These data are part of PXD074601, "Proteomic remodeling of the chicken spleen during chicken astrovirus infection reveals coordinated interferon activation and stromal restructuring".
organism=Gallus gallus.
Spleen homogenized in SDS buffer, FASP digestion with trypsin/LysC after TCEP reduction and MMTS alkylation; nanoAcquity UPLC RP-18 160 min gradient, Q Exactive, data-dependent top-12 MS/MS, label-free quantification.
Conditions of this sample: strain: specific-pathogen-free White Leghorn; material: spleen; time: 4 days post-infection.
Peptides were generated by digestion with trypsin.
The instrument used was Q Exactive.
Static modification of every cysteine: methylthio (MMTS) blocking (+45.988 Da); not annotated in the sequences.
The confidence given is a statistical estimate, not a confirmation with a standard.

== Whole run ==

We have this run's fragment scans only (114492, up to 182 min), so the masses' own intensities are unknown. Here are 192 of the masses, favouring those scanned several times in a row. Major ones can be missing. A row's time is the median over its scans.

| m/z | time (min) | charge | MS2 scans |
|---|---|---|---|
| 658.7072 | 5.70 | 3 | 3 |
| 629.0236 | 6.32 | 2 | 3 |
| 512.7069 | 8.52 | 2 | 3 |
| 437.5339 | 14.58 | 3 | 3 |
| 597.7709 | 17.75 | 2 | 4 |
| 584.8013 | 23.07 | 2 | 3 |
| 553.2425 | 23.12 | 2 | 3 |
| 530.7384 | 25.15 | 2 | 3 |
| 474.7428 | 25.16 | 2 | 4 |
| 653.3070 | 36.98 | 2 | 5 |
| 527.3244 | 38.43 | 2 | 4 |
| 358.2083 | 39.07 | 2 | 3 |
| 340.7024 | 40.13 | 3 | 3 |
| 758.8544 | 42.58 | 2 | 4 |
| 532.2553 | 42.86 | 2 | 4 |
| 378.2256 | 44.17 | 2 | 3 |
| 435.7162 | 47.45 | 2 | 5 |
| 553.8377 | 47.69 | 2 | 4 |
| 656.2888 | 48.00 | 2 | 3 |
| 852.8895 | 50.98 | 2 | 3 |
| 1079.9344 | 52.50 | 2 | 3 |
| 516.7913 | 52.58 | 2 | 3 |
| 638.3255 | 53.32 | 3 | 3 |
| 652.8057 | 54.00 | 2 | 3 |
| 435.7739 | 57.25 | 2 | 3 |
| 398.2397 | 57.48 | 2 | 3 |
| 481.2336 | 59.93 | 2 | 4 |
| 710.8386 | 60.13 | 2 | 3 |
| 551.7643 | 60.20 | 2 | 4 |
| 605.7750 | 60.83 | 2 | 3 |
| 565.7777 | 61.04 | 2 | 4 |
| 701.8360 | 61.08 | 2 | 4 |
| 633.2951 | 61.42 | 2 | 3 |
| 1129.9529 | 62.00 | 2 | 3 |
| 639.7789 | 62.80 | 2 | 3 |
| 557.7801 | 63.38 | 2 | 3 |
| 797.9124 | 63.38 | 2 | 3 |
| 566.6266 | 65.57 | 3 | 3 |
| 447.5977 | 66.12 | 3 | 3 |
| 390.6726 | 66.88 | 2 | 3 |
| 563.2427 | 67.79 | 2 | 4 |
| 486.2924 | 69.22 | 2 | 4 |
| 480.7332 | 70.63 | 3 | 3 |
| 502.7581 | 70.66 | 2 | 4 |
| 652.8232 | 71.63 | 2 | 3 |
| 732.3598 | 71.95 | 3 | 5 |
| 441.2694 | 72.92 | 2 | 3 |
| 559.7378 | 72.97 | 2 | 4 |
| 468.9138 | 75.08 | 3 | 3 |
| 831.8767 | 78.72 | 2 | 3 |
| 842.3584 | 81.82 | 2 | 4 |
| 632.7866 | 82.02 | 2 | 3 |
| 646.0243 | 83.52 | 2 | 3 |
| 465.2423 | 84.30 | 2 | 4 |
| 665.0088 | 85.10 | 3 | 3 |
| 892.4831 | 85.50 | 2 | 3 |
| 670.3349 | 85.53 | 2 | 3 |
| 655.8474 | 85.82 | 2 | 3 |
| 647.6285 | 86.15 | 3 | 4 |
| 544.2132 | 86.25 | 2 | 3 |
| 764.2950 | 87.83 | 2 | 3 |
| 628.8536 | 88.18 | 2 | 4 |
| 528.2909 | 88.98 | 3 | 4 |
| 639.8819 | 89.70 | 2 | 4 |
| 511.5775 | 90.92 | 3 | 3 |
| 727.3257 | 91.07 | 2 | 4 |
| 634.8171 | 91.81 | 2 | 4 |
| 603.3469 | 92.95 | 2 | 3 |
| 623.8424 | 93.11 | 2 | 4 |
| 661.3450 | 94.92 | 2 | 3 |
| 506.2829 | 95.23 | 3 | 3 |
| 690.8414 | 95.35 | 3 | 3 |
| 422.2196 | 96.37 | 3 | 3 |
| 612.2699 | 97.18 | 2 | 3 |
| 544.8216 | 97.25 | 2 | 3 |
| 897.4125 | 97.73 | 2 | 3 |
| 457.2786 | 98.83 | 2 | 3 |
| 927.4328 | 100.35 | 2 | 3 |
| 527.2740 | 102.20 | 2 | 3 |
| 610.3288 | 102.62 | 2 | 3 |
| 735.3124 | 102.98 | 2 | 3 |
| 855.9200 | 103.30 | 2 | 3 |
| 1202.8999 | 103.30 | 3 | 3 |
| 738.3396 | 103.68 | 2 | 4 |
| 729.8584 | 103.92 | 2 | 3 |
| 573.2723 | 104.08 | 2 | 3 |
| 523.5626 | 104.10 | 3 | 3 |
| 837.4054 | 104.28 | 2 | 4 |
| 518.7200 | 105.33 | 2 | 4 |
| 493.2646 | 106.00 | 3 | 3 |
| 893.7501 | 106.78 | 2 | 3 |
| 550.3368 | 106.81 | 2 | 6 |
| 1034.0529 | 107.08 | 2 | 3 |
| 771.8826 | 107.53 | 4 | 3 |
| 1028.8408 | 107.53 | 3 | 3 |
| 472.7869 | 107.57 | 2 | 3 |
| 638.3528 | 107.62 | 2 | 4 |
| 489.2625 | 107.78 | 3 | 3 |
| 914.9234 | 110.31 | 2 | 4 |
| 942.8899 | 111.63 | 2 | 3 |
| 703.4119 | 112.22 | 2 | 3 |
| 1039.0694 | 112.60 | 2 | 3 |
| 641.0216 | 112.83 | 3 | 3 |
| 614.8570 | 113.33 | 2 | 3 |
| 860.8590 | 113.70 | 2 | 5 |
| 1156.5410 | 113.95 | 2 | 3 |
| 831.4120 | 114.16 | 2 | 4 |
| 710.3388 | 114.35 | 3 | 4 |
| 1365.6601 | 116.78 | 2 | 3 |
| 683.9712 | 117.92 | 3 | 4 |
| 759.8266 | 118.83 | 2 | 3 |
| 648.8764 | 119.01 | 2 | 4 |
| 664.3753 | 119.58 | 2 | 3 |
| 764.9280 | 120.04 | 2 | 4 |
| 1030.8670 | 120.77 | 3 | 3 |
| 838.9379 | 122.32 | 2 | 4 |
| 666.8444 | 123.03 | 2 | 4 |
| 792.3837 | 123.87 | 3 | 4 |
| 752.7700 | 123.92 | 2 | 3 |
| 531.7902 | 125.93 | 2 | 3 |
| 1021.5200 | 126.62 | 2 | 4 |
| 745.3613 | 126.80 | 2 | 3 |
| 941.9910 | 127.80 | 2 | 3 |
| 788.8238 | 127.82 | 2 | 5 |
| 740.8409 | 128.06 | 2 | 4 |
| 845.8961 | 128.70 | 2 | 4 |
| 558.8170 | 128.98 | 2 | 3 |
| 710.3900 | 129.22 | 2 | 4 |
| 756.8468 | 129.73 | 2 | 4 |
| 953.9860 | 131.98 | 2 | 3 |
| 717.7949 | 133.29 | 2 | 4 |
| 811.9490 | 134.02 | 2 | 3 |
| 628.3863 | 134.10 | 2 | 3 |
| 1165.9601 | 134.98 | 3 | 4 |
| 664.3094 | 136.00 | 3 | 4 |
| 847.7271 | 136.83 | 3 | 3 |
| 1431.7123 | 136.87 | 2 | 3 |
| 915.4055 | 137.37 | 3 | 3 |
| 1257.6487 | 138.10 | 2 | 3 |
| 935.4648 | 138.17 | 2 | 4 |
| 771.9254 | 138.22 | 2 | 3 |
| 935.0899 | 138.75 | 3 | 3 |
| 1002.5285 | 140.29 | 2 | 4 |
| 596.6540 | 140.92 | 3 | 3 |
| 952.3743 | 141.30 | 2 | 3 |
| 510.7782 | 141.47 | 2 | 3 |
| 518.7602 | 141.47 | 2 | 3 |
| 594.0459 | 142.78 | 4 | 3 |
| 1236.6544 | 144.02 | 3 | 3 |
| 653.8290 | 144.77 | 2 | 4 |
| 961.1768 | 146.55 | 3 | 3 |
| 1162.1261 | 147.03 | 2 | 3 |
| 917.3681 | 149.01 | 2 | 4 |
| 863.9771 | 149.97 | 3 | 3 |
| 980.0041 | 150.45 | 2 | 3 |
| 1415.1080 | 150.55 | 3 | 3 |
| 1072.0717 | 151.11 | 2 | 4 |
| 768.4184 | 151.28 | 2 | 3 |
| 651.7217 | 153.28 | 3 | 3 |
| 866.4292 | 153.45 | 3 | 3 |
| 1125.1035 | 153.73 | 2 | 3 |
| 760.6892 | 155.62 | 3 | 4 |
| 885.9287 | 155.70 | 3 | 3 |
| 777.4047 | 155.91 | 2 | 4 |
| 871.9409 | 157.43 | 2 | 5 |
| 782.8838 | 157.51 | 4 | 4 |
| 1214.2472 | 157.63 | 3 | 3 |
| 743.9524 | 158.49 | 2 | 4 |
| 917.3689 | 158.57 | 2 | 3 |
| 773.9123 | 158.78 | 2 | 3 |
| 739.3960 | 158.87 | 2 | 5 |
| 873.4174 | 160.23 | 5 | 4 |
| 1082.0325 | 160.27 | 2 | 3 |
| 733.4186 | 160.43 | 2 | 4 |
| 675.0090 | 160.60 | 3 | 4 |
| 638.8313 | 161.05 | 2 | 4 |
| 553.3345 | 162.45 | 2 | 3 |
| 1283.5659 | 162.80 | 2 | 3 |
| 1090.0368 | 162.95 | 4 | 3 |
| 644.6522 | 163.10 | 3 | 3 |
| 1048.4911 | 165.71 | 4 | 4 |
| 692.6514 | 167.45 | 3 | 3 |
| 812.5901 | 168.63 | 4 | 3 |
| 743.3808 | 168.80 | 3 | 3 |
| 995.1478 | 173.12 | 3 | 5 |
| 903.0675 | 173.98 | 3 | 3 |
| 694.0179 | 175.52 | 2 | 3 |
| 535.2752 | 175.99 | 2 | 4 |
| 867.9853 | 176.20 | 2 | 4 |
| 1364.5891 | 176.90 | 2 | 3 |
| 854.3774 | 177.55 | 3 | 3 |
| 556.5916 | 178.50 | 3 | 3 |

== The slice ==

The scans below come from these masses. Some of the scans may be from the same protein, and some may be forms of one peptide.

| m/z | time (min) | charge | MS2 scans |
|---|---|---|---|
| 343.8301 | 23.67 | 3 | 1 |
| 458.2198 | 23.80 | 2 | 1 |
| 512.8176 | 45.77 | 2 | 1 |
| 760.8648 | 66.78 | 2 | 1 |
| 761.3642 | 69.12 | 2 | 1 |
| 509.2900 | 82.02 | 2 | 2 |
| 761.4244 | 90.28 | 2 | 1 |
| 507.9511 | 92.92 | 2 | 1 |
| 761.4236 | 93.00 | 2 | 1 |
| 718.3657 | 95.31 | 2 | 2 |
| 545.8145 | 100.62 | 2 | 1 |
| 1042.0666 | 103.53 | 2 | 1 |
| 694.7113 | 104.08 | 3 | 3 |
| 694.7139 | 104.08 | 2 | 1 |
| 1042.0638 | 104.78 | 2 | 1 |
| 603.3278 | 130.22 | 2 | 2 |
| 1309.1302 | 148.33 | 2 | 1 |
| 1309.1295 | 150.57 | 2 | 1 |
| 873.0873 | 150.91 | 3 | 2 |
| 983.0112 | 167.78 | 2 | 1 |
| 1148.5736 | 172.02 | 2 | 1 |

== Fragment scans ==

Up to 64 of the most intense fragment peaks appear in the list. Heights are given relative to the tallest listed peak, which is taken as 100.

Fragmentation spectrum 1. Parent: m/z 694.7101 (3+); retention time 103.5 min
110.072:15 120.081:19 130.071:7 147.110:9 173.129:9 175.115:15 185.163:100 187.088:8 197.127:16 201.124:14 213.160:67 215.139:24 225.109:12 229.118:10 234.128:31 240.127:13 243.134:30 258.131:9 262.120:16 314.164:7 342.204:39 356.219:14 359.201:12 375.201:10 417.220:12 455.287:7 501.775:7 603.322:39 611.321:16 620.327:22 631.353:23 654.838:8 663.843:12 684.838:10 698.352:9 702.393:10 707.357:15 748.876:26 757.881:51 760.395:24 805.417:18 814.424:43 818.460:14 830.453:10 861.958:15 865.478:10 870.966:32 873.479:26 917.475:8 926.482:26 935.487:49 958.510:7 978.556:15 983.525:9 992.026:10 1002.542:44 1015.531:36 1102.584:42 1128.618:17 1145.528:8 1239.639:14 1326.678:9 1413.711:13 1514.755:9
Likeliest peptide: VLELLTSSHTQLETLQNR
Match confidence: high
Protein: Proteasome activator complex subunit 1 (PSME1, A0A8V0XHF1)
Annotated peaks:
- 417.220: y3
- 631.353: y5
- 760.395: y6
- 873.479: y7
- 1102.584: y9
- 1239.639: y10
- 620.327: y10^2+
- 1326.678: y11
- 663.843: y11^2+
- 1413.711: y12
- 707.357: y12^2+
- 1514.755: y13
- 757.881: y13^2+
- 814.424: y14^2+
- 870.966: y15^2+
- 935.487: y16^2+
- 992.026: y17^2+
- 213.160: b2
- 342.204: b3
- 455.287: b4
- 983.525: y8-H2O
- 611.321: y10-H2O^2+
- 654.838: y11-H2O^2+
- 698.352: y12-H2O^2+
- 748.876: y13-H2O^2+
- 805.417: y14-H2O^2+
- 861.958: y15-H2O^2+
- 926.482: y16-H2O^2+
- 185.163: a2
- 197.127: internal-LT-H2O
- 215.139: internal-LT
- 243.134: internal-LE
- 356.219: internal-LEL
- 110.072: H immonium
Likely co-fragmented peptide: NFLGQQVPFPSR (2+, m/z 695.37): b2 262.120, y3 359.201, b3 375.201, y5 603.322, y6 702.393, y7 830.453, y8 958.510, y9 1015.531, y10 1128.618

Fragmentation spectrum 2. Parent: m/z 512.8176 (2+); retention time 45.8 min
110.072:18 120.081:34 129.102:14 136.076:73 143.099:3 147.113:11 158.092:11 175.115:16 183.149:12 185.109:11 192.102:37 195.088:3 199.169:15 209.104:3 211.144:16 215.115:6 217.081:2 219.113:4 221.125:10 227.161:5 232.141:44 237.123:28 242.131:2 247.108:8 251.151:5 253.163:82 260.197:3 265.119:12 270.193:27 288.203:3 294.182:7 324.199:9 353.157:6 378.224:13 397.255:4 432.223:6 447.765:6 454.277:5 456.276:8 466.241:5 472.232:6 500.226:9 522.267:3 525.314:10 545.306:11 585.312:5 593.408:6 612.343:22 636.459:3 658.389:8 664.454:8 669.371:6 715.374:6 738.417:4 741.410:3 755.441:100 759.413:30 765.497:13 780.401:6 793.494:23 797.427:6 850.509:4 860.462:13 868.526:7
Likeliest peptide: LRPLLAEGR
Match confidence: high
Protein: Proteasome activator complex subunit 1 (PSME1, A0A8V0XHF1)
Annotated peaks:
- 232.141: y2
- 432.223: y4
- 545.306: y5
- 658.389: y6
- 755.441: y7
- 378.224: y7^2+
- 456.276: y8^2+
- 270.193: b2
- 593.408: b5
- 664.454: b6
- 793.494: b7
- 397.255: b7^2+
- 850.509: b8
- 158.092: y1-NH3
- 215.115: y2-NH3
- 738.417: y7-NH3
- 447.765: y8-NH3^2+
- 253.163: b2-NH3
- 288.203: b5-H2O^2+
- 636.459: a6
- 765.497: a7
- 183.149: internal-PL-CO
- 211.144: internal-PL

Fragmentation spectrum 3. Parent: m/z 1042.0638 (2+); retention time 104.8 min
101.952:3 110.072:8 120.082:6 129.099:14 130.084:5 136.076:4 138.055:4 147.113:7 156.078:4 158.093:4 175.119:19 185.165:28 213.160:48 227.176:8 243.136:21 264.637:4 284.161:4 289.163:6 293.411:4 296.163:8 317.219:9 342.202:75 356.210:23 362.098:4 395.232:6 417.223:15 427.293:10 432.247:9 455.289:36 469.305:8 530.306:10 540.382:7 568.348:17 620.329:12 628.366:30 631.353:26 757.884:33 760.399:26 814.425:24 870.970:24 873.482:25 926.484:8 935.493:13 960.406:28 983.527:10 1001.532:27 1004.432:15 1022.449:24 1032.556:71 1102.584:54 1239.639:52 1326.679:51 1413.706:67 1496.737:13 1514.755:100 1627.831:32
Likeliest peptide: VLELLTSSHTQLETLQNR with an M+1 precursor
Match confidence: high
Protein: Proteasome activator complex subunit 1 (PSME1, A0A8V0XHF1)
Annotated peaks:
- 175.119: y1
- 289.163: y2
- 417.223: y3
- 530.306: y4
- 631.353: y5
- 760.399: y6
- 873.482: y7
- 1001.532: y8
- 1102.584: y9
- 1239.639: y10
- 620.329: y10^2+
- 1326.679: y11
- 1413.706: y12
- 1514.755: y13
- 757.884: y13^2+
- 1627.831: y14
- 814.425: y14^2+
- 870.970: y15^2+
- 935.493: y16^2+
- 213.160: b2
- 342.202: b3
- 455.289: b4
- 158.093: y1-NH3
- 983.527: y8-H2O
- 1496.737: y13-H2O
- 926.484: y16-H2O^2+
- 185.165: a2
- 427.293: a4
- 1032.556: p-H2O^2+
- 227.176: internal-LL
- 243.136: internal-LE
- 469.305: internal-LELL
- 110.072: H immonium

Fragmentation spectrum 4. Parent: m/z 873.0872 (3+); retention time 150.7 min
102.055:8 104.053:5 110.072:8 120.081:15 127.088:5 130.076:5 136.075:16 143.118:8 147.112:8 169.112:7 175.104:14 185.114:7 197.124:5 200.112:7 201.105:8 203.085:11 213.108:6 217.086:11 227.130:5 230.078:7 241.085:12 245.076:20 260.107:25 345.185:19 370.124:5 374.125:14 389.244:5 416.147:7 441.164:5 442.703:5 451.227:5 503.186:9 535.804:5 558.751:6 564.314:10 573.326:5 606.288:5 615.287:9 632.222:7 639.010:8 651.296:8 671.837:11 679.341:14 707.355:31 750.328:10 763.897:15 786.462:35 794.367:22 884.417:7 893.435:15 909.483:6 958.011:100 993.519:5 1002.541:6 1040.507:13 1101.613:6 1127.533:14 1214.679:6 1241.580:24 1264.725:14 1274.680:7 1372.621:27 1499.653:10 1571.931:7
Likeliest peptide: DEEEEAPPCPPIPSHGSILALLEK
Match confidence: fairly high
Protein: Proteasome activator complex subunit 1 (PSME1, A0A8V0XHF1)
Annotated peaks:
- 147.112: y1
- 389.244: y3
- 1264.725: y12
- 1571.931: y15
- 786.462: y15^2+
- 909.483: y17^2+
- 958.011: y18^2+
- 993.519: y19^2+
- 245.076: b2
- 374.125: b3
- 217.086: a2
- 441.164: internal-PPCP
- 651.296: internal-PPCPPI
- 102.055: E immonium
- 110.072: H immonium

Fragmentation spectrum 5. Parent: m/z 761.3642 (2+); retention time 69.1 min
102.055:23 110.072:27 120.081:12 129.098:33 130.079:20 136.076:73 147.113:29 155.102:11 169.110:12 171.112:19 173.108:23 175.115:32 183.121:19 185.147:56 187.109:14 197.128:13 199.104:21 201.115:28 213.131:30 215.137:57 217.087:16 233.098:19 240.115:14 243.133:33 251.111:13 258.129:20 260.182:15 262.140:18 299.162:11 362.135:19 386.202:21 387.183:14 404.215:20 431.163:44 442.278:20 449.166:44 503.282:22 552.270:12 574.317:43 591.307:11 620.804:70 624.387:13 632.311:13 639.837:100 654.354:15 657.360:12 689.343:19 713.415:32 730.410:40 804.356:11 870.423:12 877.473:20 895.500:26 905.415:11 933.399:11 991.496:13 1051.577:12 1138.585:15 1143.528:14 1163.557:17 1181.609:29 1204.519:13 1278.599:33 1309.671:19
Likeliest peptide: IEDGDNFGVAVQEK with an M+1 precursor
Match confidence: high
Protein: Proteasome activator complex subunit 1 (PSME1, A0A8V0XHF1)
Annotated peaks:
- 147.113: y1
- 404.215: y3
- 503.282: y4
- 574.317: y5
- 730.410: y7
- 877.473: y8
- 1163.557: y11
- 1278.599: y12
- 243.133: b2
- 386.202: y3-H2O
- 387.183: y3-NH3
- 215.137: a2
- 102.055: E immonium
- 120.081: F immonium

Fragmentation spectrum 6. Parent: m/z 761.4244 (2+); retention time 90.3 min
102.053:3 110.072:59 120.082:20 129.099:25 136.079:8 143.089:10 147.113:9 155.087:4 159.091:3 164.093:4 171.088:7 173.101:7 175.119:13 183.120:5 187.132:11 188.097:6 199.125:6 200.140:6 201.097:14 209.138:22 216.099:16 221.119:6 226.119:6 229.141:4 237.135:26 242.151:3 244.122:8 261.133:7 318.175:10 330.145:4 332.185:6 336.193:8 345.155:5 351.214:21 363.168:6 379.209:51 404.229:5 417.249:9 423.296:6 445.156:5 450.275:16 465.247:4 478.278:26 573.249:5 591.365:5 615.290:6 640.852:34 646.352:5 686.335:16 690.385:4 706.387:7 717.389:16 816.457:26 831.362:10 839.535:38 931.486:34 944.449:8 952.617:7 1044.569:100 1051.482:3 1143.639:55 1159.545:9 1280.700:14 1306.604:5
Likeliest peptide: AAVHVLDVAELSAAR
Match confidence: high
Protein: Proteasome activator complex subunit 1 (PSME1, A0A8V0XHF1)
Annotated peaks:
- 175.119: y1
- 404.229: y4
- 646.352: y6
- 717.389: y7
- 816.457: y8
- 931.486: y9
- 1044.569: y10
- 1143.639: y11
- 1280.700: y12
- 640.852: y12^2+
- 690.385: y13^2+
- 242.151: b3
- 379.209: b4
- 478.278: b5
- 591.365: b6
- 706.387: b7
- 351.214: a4
- 209.138: internal-VH-CO
- 237.135: internal-VH
- 465.247: internal-HVLD
- 102.053: E immonium
- 110.072: H immonium

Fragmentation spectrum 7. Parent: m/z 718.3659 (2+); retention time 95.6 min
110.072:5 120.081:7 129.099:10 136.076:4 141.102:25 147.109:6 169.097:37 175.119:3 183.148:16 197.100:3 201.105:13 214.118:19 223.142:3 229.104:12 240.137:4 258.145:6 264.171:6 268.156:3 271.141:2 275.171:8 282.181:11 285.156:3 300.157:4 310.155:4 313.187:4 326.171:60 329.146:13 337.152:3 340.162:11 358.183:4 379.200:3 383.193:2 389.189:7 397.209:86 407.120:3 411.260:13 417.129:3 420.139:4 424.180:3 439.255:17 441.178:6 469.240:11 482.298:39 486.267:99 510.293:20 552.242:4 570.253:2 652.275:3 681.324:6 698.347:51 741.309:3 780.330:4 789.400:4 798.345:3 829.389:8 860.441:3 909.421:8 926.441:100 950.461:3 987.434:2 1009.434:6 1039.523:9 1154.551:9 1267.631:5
Likeliest peptide: APLDIPMPDPNQK
Match confidence: high
Protein: Proteasome activator complex subunit 1 (PSME1, A0A8V0XHF1)
Annotated peaks:
- 275.171: y2
- 486.267: y4
- 698.347: y6
- 829.389: y7
- 926.441: y8
- 1039.523: y9
- 1154.551: y10
- 1267.631: y11
- 169.097: b2
- 282.181: b3
- 397.209: b4
- 510.293: b5
- 950.461: b9
- 258.145: y2-NH3
- 469.240: y4-NH3
- 681.324: y6-NH3
- 909.421: y8-NH3
- 264.171: b3-H2O
- 379.200: b4-H2O
- 141.102: a2
- 482.298: a5
- 326.171: internal-PLD
- 340.162: internal-PNQ
- 424.180: internal-PDPN
- 439.255: internal-PLDI
- 441.178: internal-PMPD
- 552.242: internal-PDPNQ
- 652.275: internal-PMPDPN

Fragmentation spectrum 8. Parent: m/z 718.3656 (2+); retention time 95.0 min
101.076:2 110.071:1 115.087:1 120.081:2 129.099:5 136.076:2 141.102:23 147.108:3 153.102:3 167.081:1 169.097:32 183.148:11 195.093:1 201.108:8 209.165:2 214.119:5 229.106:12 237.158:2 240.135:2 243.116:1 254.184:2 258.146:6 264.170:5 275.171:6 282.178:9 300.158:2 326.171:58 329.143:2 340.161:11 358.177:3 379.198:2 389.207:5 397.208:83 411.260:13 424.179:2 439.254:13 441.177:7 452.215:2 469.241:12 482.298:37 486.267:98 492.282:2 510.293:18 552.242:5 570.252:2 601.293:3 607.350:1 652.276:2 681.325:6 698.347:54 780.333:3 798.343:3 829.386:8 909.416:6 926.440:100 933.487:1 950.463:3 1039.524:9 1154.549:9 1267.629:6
Same precursor as scan 7. The peaks in common include scan 7's y2, y4, y6, y7, y8, y9, y10 and y11.
Likeliest peptide: APLDIPMPDPNQK
Match confidence: high
Protein: Proteasome activator complex subunit 1 (PSME1, A0A8V0XHF1)
Annotated peaks:
- 275.171: y2
- 486.267: y4
- 601.293: y5
- 698.347: y6
- 829.386: y7
- 926.440: y8
- 1039.524: y9
- 1154.549: y10
- 1267.629: y11
- 169.097: b2
- 282.178: b3
- 397.208: b4
- 510.293: b5
- 607.350: b6
- 950.463: b9
- 258.146: y2-NH3
- 469.241: y4-NH3
- 681.325: y6-NH3
- 909.416: y8-NH3
- 264.170: b3-H2O
- 379.198: b4-H2O
- 492.282: b5-H2O
- 141.102: a2
- 254.184: a3
- 482.298: a5
- 326.171: internal-PLD
- 340.161: internal-PNQ
- 424.179: internal-PDPN
- 439.254: internal-PLDI
- 441.177: internal-PMPD
- 552.242: internal-PDPNQ
- 652.276: internal-PMPDPN

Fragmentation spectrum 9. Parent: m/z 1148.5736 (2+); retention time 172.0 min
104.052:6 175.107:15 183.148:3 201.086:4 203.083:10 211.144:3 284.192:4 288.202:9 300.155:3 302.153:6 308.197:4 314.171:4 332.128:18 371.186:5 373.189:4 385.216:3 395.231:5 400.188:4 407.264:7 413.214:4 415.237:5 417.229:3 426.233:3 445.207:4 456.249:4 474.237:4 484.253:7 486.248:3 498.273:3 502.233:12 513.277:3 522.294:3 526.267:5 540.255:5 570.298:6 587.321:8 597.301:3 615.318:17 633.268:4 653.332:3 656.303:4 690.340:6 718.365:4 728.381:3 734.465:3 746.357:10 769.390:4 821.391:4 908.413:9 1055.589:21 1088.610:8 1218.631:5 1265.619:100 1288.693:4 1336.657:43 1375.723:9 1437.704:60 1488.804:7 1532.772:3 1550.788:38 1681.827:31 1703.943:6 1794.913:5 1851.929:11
Likeliest peptide: MAELGLMLTAPIFSMGSEELR
Match confidence: high
Protein: Proteasome activator complex subunit 1 (PSME1, A0A8V0XHF1)
Annotated peaks:
- 288.202: y2
- 690.340: y6
- 908.413: y8
- 1265.619: y11
- 1336.657: y12
- 1437.704: y13
- 1550.788: y14
- 1681.827: y15
- 1794.913: y16
- 1851.929: y17
- 203.083: b2
- 332.128: b3
- 445.207: b4
- 502.233: b5
- 615.318: b6
- 746.357: b7
- 1532.772: y14-H2O
- 597.301: b6-H2O
- 474.237: a5
- 587.321: a6
- 718.365: a7
- 183.148: internal-PI-CO
- 201.086: internal-AE
- 211.144: internal-PI
- 300.155: internal-ELG
- 302.153: internal-GLM
- 314.171: internal-AEL
- 415.237: internal-LGLM
- 104.052: M immonium

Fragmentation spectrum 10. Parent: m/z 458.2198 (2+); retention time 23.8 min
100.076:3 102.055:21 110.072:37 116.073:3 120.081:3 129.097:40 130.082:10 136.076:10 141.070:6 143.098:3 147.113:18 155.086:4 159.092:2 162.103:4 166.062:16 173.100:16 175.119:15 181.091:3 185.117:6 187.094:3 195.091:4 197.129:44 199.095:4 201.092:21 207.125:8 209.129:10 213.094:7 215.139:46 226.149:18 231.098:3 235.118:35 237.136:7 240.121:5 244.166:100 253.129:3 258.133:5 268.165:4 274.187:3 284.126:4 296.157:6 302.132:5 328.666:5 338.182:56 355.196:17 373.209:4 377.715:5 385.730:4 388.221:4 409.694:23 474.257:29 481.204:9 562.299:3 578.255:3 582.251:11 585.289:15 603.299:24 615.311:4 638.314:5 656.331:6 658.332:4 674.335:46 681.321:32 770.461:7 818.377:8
Likeliest peptide: PHVEDYR
Match confidence: fairly high
Protein: Proteasome activator complex subunit 1 (PSME1, A0A8V0XHF1)
Annotated peaks:
- 175.119: y1
- 338.182: y2
- 582.251: y4
- 681.321: y5
- 818.377: y6
- 409.694: y6^2+
- 235.118: b2
- 578.255: b5
- 207.125: a2
- 481.204: internal-HVED
- 102.055: E immonium
- 110.072: H immonium
- 136.076: Y immonium

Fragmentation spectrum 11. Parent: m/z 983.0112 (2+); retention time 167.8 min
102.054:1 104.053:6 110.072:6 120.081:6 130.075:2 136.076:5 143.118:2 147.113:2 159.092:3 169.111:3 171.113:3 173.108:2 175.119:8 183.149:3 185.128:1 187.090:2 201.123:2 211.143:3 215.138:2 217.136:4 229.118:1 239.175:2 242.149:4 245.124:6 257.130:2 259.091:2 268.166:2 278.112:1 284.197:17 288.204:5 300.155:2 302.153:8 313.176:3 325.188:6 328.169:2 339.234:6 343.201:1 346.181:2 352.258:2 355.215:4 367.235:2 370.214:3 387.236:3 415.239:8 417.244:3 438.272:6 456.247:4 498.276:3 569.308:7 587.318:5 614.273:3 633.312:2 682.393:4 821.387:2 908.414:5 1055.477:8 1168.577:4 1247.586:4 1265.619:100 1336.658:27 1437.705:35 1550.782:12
Against scan 9, this peptide measures about 331.12 Da lighter. The peaks in common include that scan's y2, y8, y11, y12, y13 and y14. Shifted by that mass: that scan's b5 to 171.113 (b2 here), b6 to 284.197 (b3 here), b7 to 415.239 (b4 here).
Likeliest peptide: LGLMLTAPIFSMGSEELR
Match confidence: high
Protein: Proteasome activator complex subunit 1 (PSME1, A0A8V0XHF1)
Annotated peaks:
- 175.119: y1
- 288.204: y2
- 417.244: y3
- 633.312: y5
- 821.387: y7
- 908.414: y8
- 1055.477: y9
- 1168.577: y10
- 1265.619: y11
- 1336.658: y12
- 1437.705: y13
- 1550.782: y14
- 171.113: b2
- 284.197: b3
- 415.239: b4
- 682.393: b7-H2O
- 143.118: a2
- 183.149: internal-PI-CO
- 211.143: internal-PI
- 215.138: internal-LT
- 259.091: internal-EE
- 302.153: internal-GLM
- 328.169: internal-MLT-H2O
- 346.181: internal-MLT
- 102.054: E immonium
- 104.053: M immonium
- 120.081: F immonium

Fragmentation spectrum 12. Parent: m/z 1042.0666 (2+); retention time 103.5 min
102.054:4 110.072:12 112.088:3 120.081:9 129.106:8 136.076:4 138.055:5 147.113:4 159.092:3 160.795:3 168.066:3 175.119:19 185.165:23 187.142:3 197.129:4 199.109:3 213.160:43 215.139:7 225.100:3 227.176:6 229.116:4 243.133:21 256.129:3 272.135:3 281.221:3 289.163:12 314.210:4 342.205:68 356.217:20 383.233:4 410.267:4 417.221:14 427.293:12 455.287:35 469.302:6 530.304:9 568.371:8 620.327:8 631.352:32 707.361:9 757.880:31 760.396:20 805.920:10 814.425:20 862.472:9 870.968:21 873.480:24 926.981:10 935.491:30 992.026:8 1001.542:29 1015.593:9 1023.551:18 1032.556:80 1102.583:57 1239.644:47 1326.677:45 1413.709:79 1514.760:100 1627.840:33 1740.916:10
Likeliest peptide: VLELLTSSHTQLETLQNR with an M+1 precursor
Match confidence: high
Protein: Proteasome activator complex subunit 1 (PSME1, A0A8V0XHF1)
Annotated peaks:
- 175.119: y1
- 289.163: y2
- 417.221: y3
- 530.304: y4
- 631.352: y5
- 760.396: y6
- 873.480: y7
- 1001.542: y8
- 1102.583: y9
- 1239.644: y10
- 620.327: y10^2+
- 1326.677: y11
- 1413.709: y12
- 707.361: y12^2+
- 1514.760: y13
- 757.880: y13^2+
- 1627.840: y14
- 814.425: y14^2+
- 1740.916: y15
- 870.968: y15^2+
- 935.491: y16^2+
- 992.026: y17^2+
- 213.160: b2
- 342.205: b3
- 455.287: b4
- 568.371: b5
- 272.135: y2-NH3
- 926.981: y16-NH3^2+
- 185.165: a2
- 314.210: a3
- 427.293: a4
- 1032.556: p-H2O^2+
- 187.142: internal-LT-CO
- 197.129: internal-LT-H2O
- 215.139: internal-LT
- 225.100: internal-SH
- 227.176: internal-LL
- 243.133: internal-LE
- 356.217: internal-LEL
- 469.302: internal-LELL
- 102.054: E immonium
- 110.072: H immonium
- 112.088: R-NH3 immonium

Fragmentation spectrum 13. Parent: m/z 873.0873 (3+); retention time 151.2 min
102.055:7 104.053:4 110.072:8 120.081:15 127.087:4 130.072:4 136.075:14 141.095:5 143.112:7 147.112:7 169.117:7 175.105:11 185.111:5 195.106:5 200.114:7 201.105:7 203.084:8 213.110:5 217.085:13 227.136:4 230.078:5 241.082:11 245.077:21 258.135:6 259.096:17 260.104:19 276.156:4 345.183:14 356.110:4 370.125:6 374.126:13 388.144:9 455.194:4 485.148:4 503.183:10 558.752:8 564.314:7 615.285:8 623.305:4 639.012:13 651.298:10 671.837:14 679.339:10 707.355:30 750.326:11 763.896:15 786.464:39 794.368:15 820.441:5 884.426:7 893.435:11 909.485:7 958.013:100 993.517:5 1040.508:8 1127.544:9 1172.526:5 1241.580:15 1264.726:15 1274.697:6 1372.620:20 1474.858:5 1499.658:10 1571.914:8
The same precursor as scan 4. Shared peaks include that scan's b3, y1, y12, y15, y15^2+, y17^2+, y18^2+ and y19^2+.
Likeliest peptide: DEEEEAPPCPPIPSHGSILALLEK
Match confidence: fairly high
Protein: Proteasome activator complex subunit 1 (PSME1, A0A8V0XHF1)
Annotated peaks:
- 147.112: y1
- 276.156: y2
- 1264.726: y12
- 1474.858: y14
- 1571.914: y15
- 786.464: y15^2+
- 909.485: y17^2+
- 958.013: y18^2+
- 993.517: y19^2+
- 245.077: b2
- 374.126: b3
- 356.110: b3-H2O
- 485.148: b4-H2O
- 217.085: a2
- 651.298: internal-PPCPPI
- 102.055: E immonium
- 110.072: H immonium

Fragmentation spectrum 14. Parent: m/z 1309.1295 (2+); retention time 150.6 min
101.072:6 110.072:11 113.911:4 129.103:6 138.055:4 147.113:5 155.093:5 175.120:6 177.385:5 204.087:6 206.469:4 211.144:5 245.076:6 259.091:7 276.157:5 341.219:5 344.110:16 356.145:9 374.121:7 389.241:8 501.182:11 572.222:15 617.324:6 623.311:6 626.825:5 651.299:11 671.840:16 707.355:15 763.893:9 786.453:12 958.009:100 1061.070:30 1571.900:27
Same neutral mass as scan 13, in a different charge state. The peaks in common include that scan's b2, b3, y1, y2, y15, y15^2+ and y18^2+.
Likeliest peptide: DEEEEAPPCPPIPSHGSILALLEK
Match confidence: fairly high
Protein: Proteasome activator complex subunit 1 (PSME1, A0A8V0XHF1)
Annotated peaks:
- 147.113: y1
- 276.157: y2
- 389.241: y3
- 1571.900: y15
- 786.453: y15^2+
- 958.009: y18^2+
- 245.076: b2
- 374.121: b3
- 129.103: y1-H2O
- 211.144: internal-PI
- 259.091: internal-EE
- 344.110: internal-PPC
- 651.299: internal-PPCPPI
- 110.072: H immonium

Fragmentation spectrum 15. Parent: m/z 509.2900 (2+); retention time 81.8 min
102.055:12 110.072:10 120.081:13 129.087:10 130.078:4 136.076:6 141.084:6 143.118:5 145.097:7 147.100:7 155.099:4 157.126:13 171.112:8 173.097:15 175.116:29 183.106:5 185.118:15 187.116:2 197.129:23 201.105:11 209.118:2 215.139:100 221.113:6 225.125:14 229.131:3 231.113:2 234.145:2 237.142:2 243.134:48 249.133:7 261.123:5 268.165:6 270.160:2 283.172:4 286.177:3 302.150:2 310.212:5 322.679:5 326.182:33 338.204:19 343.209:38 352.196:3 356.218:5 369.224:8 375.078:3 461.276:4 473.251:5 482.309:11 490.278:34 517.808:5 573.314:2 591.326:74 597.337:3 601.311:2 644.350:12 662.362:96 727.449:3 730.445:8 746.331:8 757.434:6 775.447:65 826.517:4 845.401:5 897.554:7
Likeliest peptide: ELLATFPAR
Match confidence: high
Protein: Proteasome activator complex subunit 1 (PSME1, A0A8V0XHF1)
Annotated peaks:
- 343.209: y3
- 490.278: y4
- 591.326: y5
- 662.362: y6
- 775.447: y7
- 243.134: b2
- 356.218: b3
- 229.131: y2-NH3
- 326.182: y3-NH3
- 473.251: y4-NH3
- 573.314: y5-H2O
- 644.350: y6-H2O
- 322.679: y6-H2O^2+
- 757.434: y7-H2O
- 225.125: b2-H2O
- 338.204: b3-H2O
- 102.055: a1
- 215.139: a2
- 268.165: internal-LAT-H2O
- 286.177: internal-LAT
- 120.081: F immonium

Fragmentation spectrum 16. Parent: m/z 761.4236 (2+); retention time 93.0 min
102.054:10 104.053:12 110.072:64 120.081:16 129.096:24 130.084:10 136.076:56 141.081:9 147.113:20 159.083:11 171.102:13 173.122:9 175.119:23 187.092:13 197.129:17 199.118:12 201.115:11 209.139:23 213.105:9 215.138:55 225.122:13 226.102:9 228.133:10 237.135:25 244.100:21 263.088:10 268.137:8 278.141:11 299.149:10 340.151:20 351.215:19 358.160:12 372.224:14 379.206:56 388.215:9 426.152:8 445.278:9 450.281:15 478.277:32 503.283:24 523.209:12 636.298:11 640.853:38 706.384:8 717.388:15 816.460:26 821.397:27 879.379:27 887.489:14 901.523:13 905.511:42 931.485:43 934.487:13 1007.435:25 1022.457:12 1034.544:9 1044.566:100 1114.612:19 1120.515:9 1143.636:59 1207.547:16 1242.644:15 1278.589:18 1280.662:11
Same precursor as scan 6, but 3 min later. The peaks in common include scan 6's b7, y1, y7, y8, y9, y10, y11 and y12^2+.
Likeliest peptide: AAVHVLDVAELSAAR
Match confidence: high
Protein: Proteasome activator complex subunit 1 (PSME1, A0A8V0XHF1)
Annotated peaks:
- 175.119: y1
- 717.388: y7
- 816.460: y8
- 931.485: y9
- 1044.566: y10
- 1143.636: y11
- 640.853: y12^2+
- 379.206: b4
- 478.277: b5
- 706.384: b7
- 351.215: a4
- 450.281: a5
- 102.054: E immonium
- 110.072: H immonium
Likely co-fragmented peptide: EIASLQNELACQR (2+, m/z 760.86): y4 523.209, y5 636.298, y7 879.379, y8 1007.435, y10 1207.547, y11 1278.589

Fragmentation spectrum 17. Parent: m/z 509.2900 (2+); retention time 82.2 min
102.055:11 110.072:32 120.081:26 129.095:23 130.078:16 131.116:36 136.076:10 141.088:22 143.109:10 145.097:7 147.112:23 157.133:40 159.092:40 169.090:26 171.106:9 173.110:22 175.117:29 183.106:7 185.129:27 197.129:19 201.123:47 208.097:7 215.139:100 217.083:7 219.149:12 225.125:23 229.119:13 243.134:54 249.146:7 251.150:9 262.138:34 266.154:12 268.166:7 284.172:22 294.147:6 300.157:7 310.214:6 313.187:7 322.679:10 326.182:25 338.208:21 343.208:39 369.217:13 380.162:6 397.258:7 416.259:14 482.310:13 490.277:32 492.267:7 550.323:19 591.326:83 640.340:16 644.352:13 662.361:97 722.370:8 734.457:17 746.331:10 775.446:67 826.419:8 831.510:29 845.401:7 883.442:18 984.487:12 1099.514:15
The same precursor as scan 15 and at about the same time. The peaks in common include that scan's b2, y3, y4, y5, y6 and y7.
Likeliest peptide: ELLATFPAR
Match confidence: high
Protein: Proteasome activator complex subunit 1 (PSME1, A0A8V0XHF1)
Annotated peaks:
- 175.117: y1
- 343.208: y3
- 490.277: y4
- 591.326: y5
- 662.361: y6
- 775.446: y7
- 243.134: b2
- 326.182: y3-NH3
- 644.352: y6-H2O
- 322.679: y6-H2O^2+
- 225.125: b2-H2O
- 338.208: b3-H2O
- 102.055: a1
- 215.139: a2
- 157.133: internal-LA-CO
- 185.129: internal-LA
- 120.081: F immonium

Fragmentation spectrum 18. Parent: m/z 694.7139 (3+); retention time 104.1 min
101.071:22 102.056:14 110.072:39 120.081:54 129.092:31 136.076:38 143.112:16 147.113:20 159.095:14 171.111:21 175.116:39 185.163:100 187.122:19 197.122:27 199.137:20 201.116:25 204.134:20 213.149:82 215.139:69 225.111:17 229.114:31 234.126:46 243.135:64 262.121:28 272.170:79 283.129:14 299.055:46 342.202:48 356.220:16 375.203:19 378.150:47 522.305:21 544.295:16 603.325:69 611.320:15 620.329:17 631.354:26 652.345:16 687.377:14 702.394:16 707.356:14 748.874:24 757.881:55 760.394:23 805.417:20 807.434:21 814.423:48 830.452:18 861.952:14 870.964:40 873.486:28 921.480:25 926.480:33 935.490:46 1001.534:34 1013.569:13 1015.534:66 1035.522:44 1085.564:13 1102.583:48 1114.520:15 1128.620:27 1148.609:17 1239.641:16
The same precursor as scan 1. Recurring here: that scan's y9, y10, y10^2+, y12^2+, y13^2+, y14^2+, y15^2+ and y16^2+.
Likeliest peptide: VLELLTSSHTQLETLQNR
Match confidence: high
Protein: Proteasome activator complex subunit 1 (PSME1, A0A8V0XHF1)
Annotated peaks:
- 175.116: y1
- 631.354: y5
- 760.394: y6
- 873.486: y7
- 1001.534: y8
- 1102.583: y9
- 1239.641: y10
- 620.329: y10^2+
- 707.356: y12^2+
- 757.881: y13^2+
- 814.423: y14^2+
- 870.964: y15^2+
- 935.490: y16^2+
- 342.202: b3
- 1085.564: y9-NH3
- 611.320: y10-H2O^2+
- 748.874: y13-H2O^2+
- 805.417: y14-H2O^2+
- 861.952: y15-H2O^2+
- 926.480: y16-H2O^2+
- 185.163: a2
- 356.220: internal-LEL
- 101.071: Q immonium
- 102.056: E immonium
- 110.072: H immonium
Likely co-fragmented peptide: NFLGQQVPFPSR (2+, m/z 695.37): b3 375.203, y5 603.325, y6 702.394, y7 830.452, y9 1015.534, y10 1128.620

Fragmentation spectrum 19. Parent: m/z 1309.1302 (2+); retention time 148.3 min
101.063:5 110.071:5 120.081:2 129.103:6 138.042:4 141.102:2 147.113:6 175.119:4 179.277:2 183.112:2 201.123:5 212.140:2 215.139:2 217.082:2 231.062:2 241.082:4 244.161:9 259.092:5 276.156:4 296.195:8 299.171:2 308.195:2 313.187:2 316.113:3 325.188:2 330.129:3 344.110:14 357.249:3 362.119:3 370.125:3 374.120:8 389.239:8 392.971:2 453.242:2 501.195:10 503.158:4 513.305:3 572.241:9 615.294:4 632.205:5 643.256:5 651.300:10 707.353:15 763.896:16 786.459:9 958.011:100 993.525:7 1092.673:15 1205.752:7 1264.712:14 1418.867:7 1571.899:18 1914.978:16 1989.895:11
The same precursor as scan 14, but 2 min earlier. Shared peaks include scan 14's b3, y1, y2, y3, y15, y15^2+ and y18^2+.
Likeliest peptide: DEEEEAPPCPPIPSHGSILALLEK
Match confidence: fairly high
Protein: Proteasome activator complex subunit 1 (PSME1, A0A8V0XHF1)
Annotated peaks:
- 147.113: y1
- 276.156: y2
- 389.239: y3
- 1264.712: y12
- 1571.899: y15
- 786.459: y15^2+
- 958.011: y18^2+
- 993.525: y19^2+
- 374.120: b3
- 503.158: b4
- 632.205: b5
- 129.103: y1-H2O
- 217.082: a2
- 183.112: internal-SI-H2O
- 201.123: internal-SI
- 241.082: internal-EE-H2O
- 259.092: internal-EE
- 308.195: internal-PPI
- 330.129: internal-EEA
- 344.110: internal-PPC
- 651.300: internal-PPCPPI
- 110.071: H immonium

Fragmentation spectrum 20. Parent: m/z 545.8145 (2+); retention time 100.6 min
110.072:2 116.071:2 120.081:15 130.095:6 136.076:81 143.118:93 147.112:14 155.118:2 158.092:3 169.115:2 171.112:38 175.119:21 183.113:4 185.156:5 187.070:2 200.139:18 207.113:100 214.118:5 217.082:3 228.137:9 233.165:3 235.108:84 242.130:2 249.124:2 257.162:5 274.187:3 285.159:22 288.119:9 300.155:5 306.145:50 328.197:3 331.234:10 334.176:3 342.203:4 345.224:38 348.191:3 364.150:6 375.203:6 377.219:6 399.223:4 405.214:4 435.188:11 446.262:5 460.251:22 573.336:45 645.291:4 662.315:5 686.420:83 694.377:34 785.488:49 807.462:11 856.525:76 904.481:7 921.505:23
Likeliest peptide: AYAVLLDAVR
Match confidence: high
Protein: Proteasome activator complex subunit 1 (PSME1, A0A8V0XHF1)
Annotated peaks:
- 175.119: y1
- 274.187: y2
- 345.224: y3
- 460.251: y4
- 573.336: y5
- 686.420: y6
- 785.488: y7
- 856.525: y8
- 235.108: b2
- 306.145: b3
- 405.214: b4
- 158.092: y1-NH3
- 257.162: y2-NH3
- 328.197: y3-NH3
- 207.113: a2
- 377.219: a4
- 143.118: internal-AV-CO
- 171.112: internal-AV
- 187.070: internal-DA
- 300.155: internal-LDA
- 334.176: internal-YAV
- 342.203: internal-LLD
- 399.223: internal-LDAV
- 136.076: Y immonium

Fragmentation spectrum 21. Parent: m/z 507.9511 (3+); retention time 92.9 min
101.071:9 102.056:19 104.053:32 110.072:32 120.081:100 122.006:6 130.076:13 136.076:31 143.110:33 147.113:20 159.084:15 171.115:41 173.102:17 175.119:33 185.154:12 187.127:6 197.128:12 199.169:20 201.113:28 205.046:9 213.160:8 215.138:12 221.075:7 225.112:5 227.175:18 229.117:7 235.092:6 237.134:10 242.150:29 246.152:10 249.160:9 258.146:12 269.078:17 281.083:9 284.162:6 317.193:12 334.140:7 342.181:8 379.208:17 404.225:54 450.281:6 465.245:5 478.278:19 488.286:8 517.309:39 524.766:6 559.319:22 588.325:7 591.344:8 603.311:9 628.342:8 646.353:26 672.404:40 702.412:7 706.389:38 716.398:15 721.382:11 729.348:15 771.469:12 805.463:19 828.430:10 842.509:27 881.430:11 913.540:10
Same neutral mass as scan 16, at another charge and at about the same time. Shared peaks include that scan's b4, b5, b7 and y1.
Likeliest peptide: AAVHVLDVAELSAAR
Match confidence: high
Protein: Proteasome activator complex subunit 1 (PSME1, A0A8V0XHF1)
Annotated peaks:
- 175.119: y1
- 317.193: y3
- 404.225: y4
- 517.309: y5
- 646.353: y6
- 242.150: b3
- 379.208: b4
- 478.278: b5
- 706.389: b7
- 805.463: b8
- 628.342: y6-H2O
- 450.281: a5
- 465.245: internal-HVLD
- 102.056: E immonium
- 110.072: H immonium

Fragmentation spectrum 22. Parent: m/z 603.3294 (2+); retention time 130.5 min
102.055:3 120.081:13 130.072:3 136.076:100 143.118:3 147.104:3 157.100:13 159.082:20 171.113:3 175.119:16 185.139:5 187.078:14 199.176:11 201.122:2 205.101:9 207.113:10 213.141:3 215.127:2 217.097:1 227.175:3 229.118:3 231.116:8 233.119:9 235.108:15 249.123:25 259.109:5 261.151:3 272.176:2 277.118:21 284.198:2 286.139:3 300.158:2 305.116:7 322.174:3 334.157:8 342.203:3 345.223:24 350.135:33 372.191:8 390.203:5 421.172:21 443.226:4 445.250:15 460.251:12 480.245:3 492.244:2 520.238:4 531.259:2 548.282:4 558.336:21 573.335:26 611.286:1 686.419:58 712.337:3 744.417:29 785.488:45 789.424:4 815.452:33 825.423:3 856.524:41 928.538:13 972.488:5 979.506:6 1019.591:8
Relative to scan 20, this peptide measures about 115.03 Da heavier. The peaks in common include scan 20's y1, y3, y4, y5, y6, y7 and y8. Moved by the same mass: that scan's b2 to 350.135 (b3 here), b3 to 421.172 (b4 here), b4 to 520.238 (b5 here).
Likeliest peptide: DAYAVLLDAVR
Match confidence: high
Protein: Proteasome activator complex subunit 1 (PSME1, A0A8V0XHF1)
Annotated peaks:
- 175.119: y1
- 345.223: y3
- 460.251: y4
- 573.335: y5
- 686.419: y6
- 785.488: y7
- 856.524: y8
- 1019.591: y9
- 350.135: b3
- 421.172: b4
- 520.238: b5
- 443.226: y4-NH3
- 492.244: a5
- 143.118: internal-AV-CO
- 171.113: internal-AV
- 201.122: internal-LD-CO
- 207.113: internal-AY-CO
- 227.175: internal-LL
- 229.118: internal-LD
- 235.108: internal-AY
- 284.198: internal-AVL
- 286.139: internal-DAV
- 300.158: internal-LDA
- 342.203: internal-LLD
- 136.076: Y immonium

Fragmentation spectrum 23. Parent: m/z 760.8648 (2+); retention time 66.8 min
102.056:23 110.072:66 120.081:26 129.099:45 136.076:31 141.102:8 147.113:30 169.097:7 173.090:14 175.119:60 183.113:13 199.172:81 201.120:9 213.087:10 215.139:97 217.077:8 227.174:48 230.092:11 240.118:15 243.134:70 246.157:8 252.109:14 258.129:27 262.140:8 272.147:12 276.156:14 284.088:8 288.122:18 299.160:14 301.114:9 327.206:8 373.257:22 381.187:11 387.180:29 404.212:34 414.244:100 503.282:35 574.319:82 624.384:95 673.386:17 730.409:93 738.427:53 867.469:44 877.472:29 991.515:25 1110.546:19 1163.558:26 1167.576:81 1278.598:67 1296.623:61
Likeliest peptide: IEDGDNFGVAVQEK
Match confidence: high
Protein: Proteasome activator complex subunit 1 (PSME1, A0A8V0XHF1)
Annotated peaks:
- 147.113: y1
- 276.156: y2
- 404.212: y3
- 503.282: y4
- 574.319: y5
- 673.386: y6
- 730.409: y7
- 877.472: y8
- 991.515: y9
- 1163.558: y11
- 1278.598: y12
- 243.134: b2
- 215.139: a2
- 102.056: E immonium
- 120.081: F immonium

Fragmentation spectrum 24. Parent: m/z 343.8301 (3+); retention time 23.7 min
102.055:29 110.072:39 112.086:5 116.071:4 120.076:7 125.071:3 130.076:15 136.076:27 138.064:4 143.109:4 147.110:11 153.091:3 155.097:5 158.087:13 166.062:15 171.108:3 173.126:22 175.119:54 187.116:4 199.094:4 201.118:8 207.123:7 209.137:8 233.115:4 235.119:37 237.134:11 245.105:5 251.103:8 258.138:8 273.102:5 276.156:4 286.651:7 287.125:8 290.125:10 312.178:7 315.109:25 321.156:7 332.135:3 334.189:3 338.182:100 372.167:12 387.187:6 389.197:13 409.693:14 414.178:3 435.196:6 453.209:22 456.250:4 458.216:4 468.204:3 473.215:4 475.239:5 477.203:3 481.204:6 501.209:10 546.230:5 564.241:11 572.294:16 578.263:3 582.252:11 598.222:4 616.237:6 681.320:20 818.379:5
Compared with scan 10, the neutral mass is about 114.04 Da heavier. Recurring here: that scan's y1, y2, y4, y5, y6 and y6^2+.
Likeliest peptide: NPHVEDYR
Match confidence: high
Protein: Proteasome activator complex subunit 1 (PSME1, A0A8V0XHF1)
Annotated peaks:
- 175.119: y1
- 338.182: y2
- 453.209: y3
- 582.252: y4
- 681.320: y5
- 818.379: y6
- 409.693: y6^2+
- 458.216: y7^2+
- 321.156: y2-NH3
- 435.196: y3-H2O
- 564.241: y4-H2O
- 332.135: b3-NH3
- 207.123: internal-PH-CO
- 235.119: internal-PH
- 237.134: internal-HV
- 334.189: internal-PHV
- 481.204: internal-HVED
- 102.055: E immonium
- 110.072: H immonium
- 112.086: R-NH3 immonium
- 136.076: Y immonium

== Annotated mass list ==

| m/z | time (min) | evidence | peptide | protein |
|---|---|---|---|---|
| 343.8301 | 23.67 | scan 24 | NPHVEDYR | PSME1 |
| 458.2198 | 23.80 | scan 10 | PHVEDYR | PSME1 |
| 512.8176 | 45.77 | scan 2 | LRPLLAEGR | PSME1 |
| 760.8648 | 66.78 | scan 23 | IEDGDNFGVAVQEK | PSME1 |
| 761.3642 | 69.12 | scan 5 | IEDGDNFGVAVQEK with an M+1 precursor | PSME1 |
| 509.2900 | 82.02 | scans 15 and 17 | ELLATFPAR | PSME1 |
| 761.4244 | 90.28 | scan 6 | AAVHVLDVAELSAAR | PSME1 |
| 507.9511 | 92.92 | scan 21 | AAVHVLDVAELSAAR | PSME1 |
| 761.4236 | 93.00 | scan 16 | AAVHVLDVAELSAAR | PSME1 |
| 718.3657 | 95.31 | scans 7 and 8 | APLDIPMPDPNQK | PSME1 |
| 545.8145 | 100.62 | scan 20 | AYAVLLDAVR | PSME1 |
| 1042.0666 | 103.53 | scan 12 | VLELLTSSHTQLETLQNR with an M+1 precursor | PSME1 |
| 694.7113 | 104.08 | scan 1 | VLELLTSSHTQLETLQNR | PSME1 |
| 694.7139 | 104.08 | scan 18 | VLELLTSSHTQLETLQNR | PSME1 |
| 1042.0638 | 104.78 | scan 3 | VLELLTSSHTQLETLQNR with an M+1 precursor | PSME1 |
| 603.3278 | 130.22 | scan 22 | DAYAVLLDAVR | PSME1 |
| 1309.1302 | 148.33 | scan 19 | DEEEEAPPCPPIPSHGSILALLEK | PSME1 |
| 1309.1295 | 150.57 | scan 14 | DEEEEAPPCPPIPSHGSILALLEK | PSME1 |
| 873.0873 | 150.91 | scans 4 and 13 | DEEEEAPPCPPIPSHGSILALLEK | PSME1 |
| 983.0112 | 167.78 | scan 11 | LGLMLTAPIFSMGSEELR | PSME1 |
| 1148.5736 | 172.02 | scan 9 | MAELGLMLTAPIFSMGSEELR | PSME1 |

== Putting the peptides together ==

- Scans 1, 2, 3, 4, 5, 6, 7, 8, 9, 10, 11, 12, 13, 14, 15, 16, 17, 18, 19, 20, 21, 22, 23 and 24: 13 peptides of Proteasome activator complex subunit 1 (PSME1, A0A8V0XHF1). These scans cover residues 59-101, 107-139, 156-187, 205-227 and 235-245 of its 263 residues.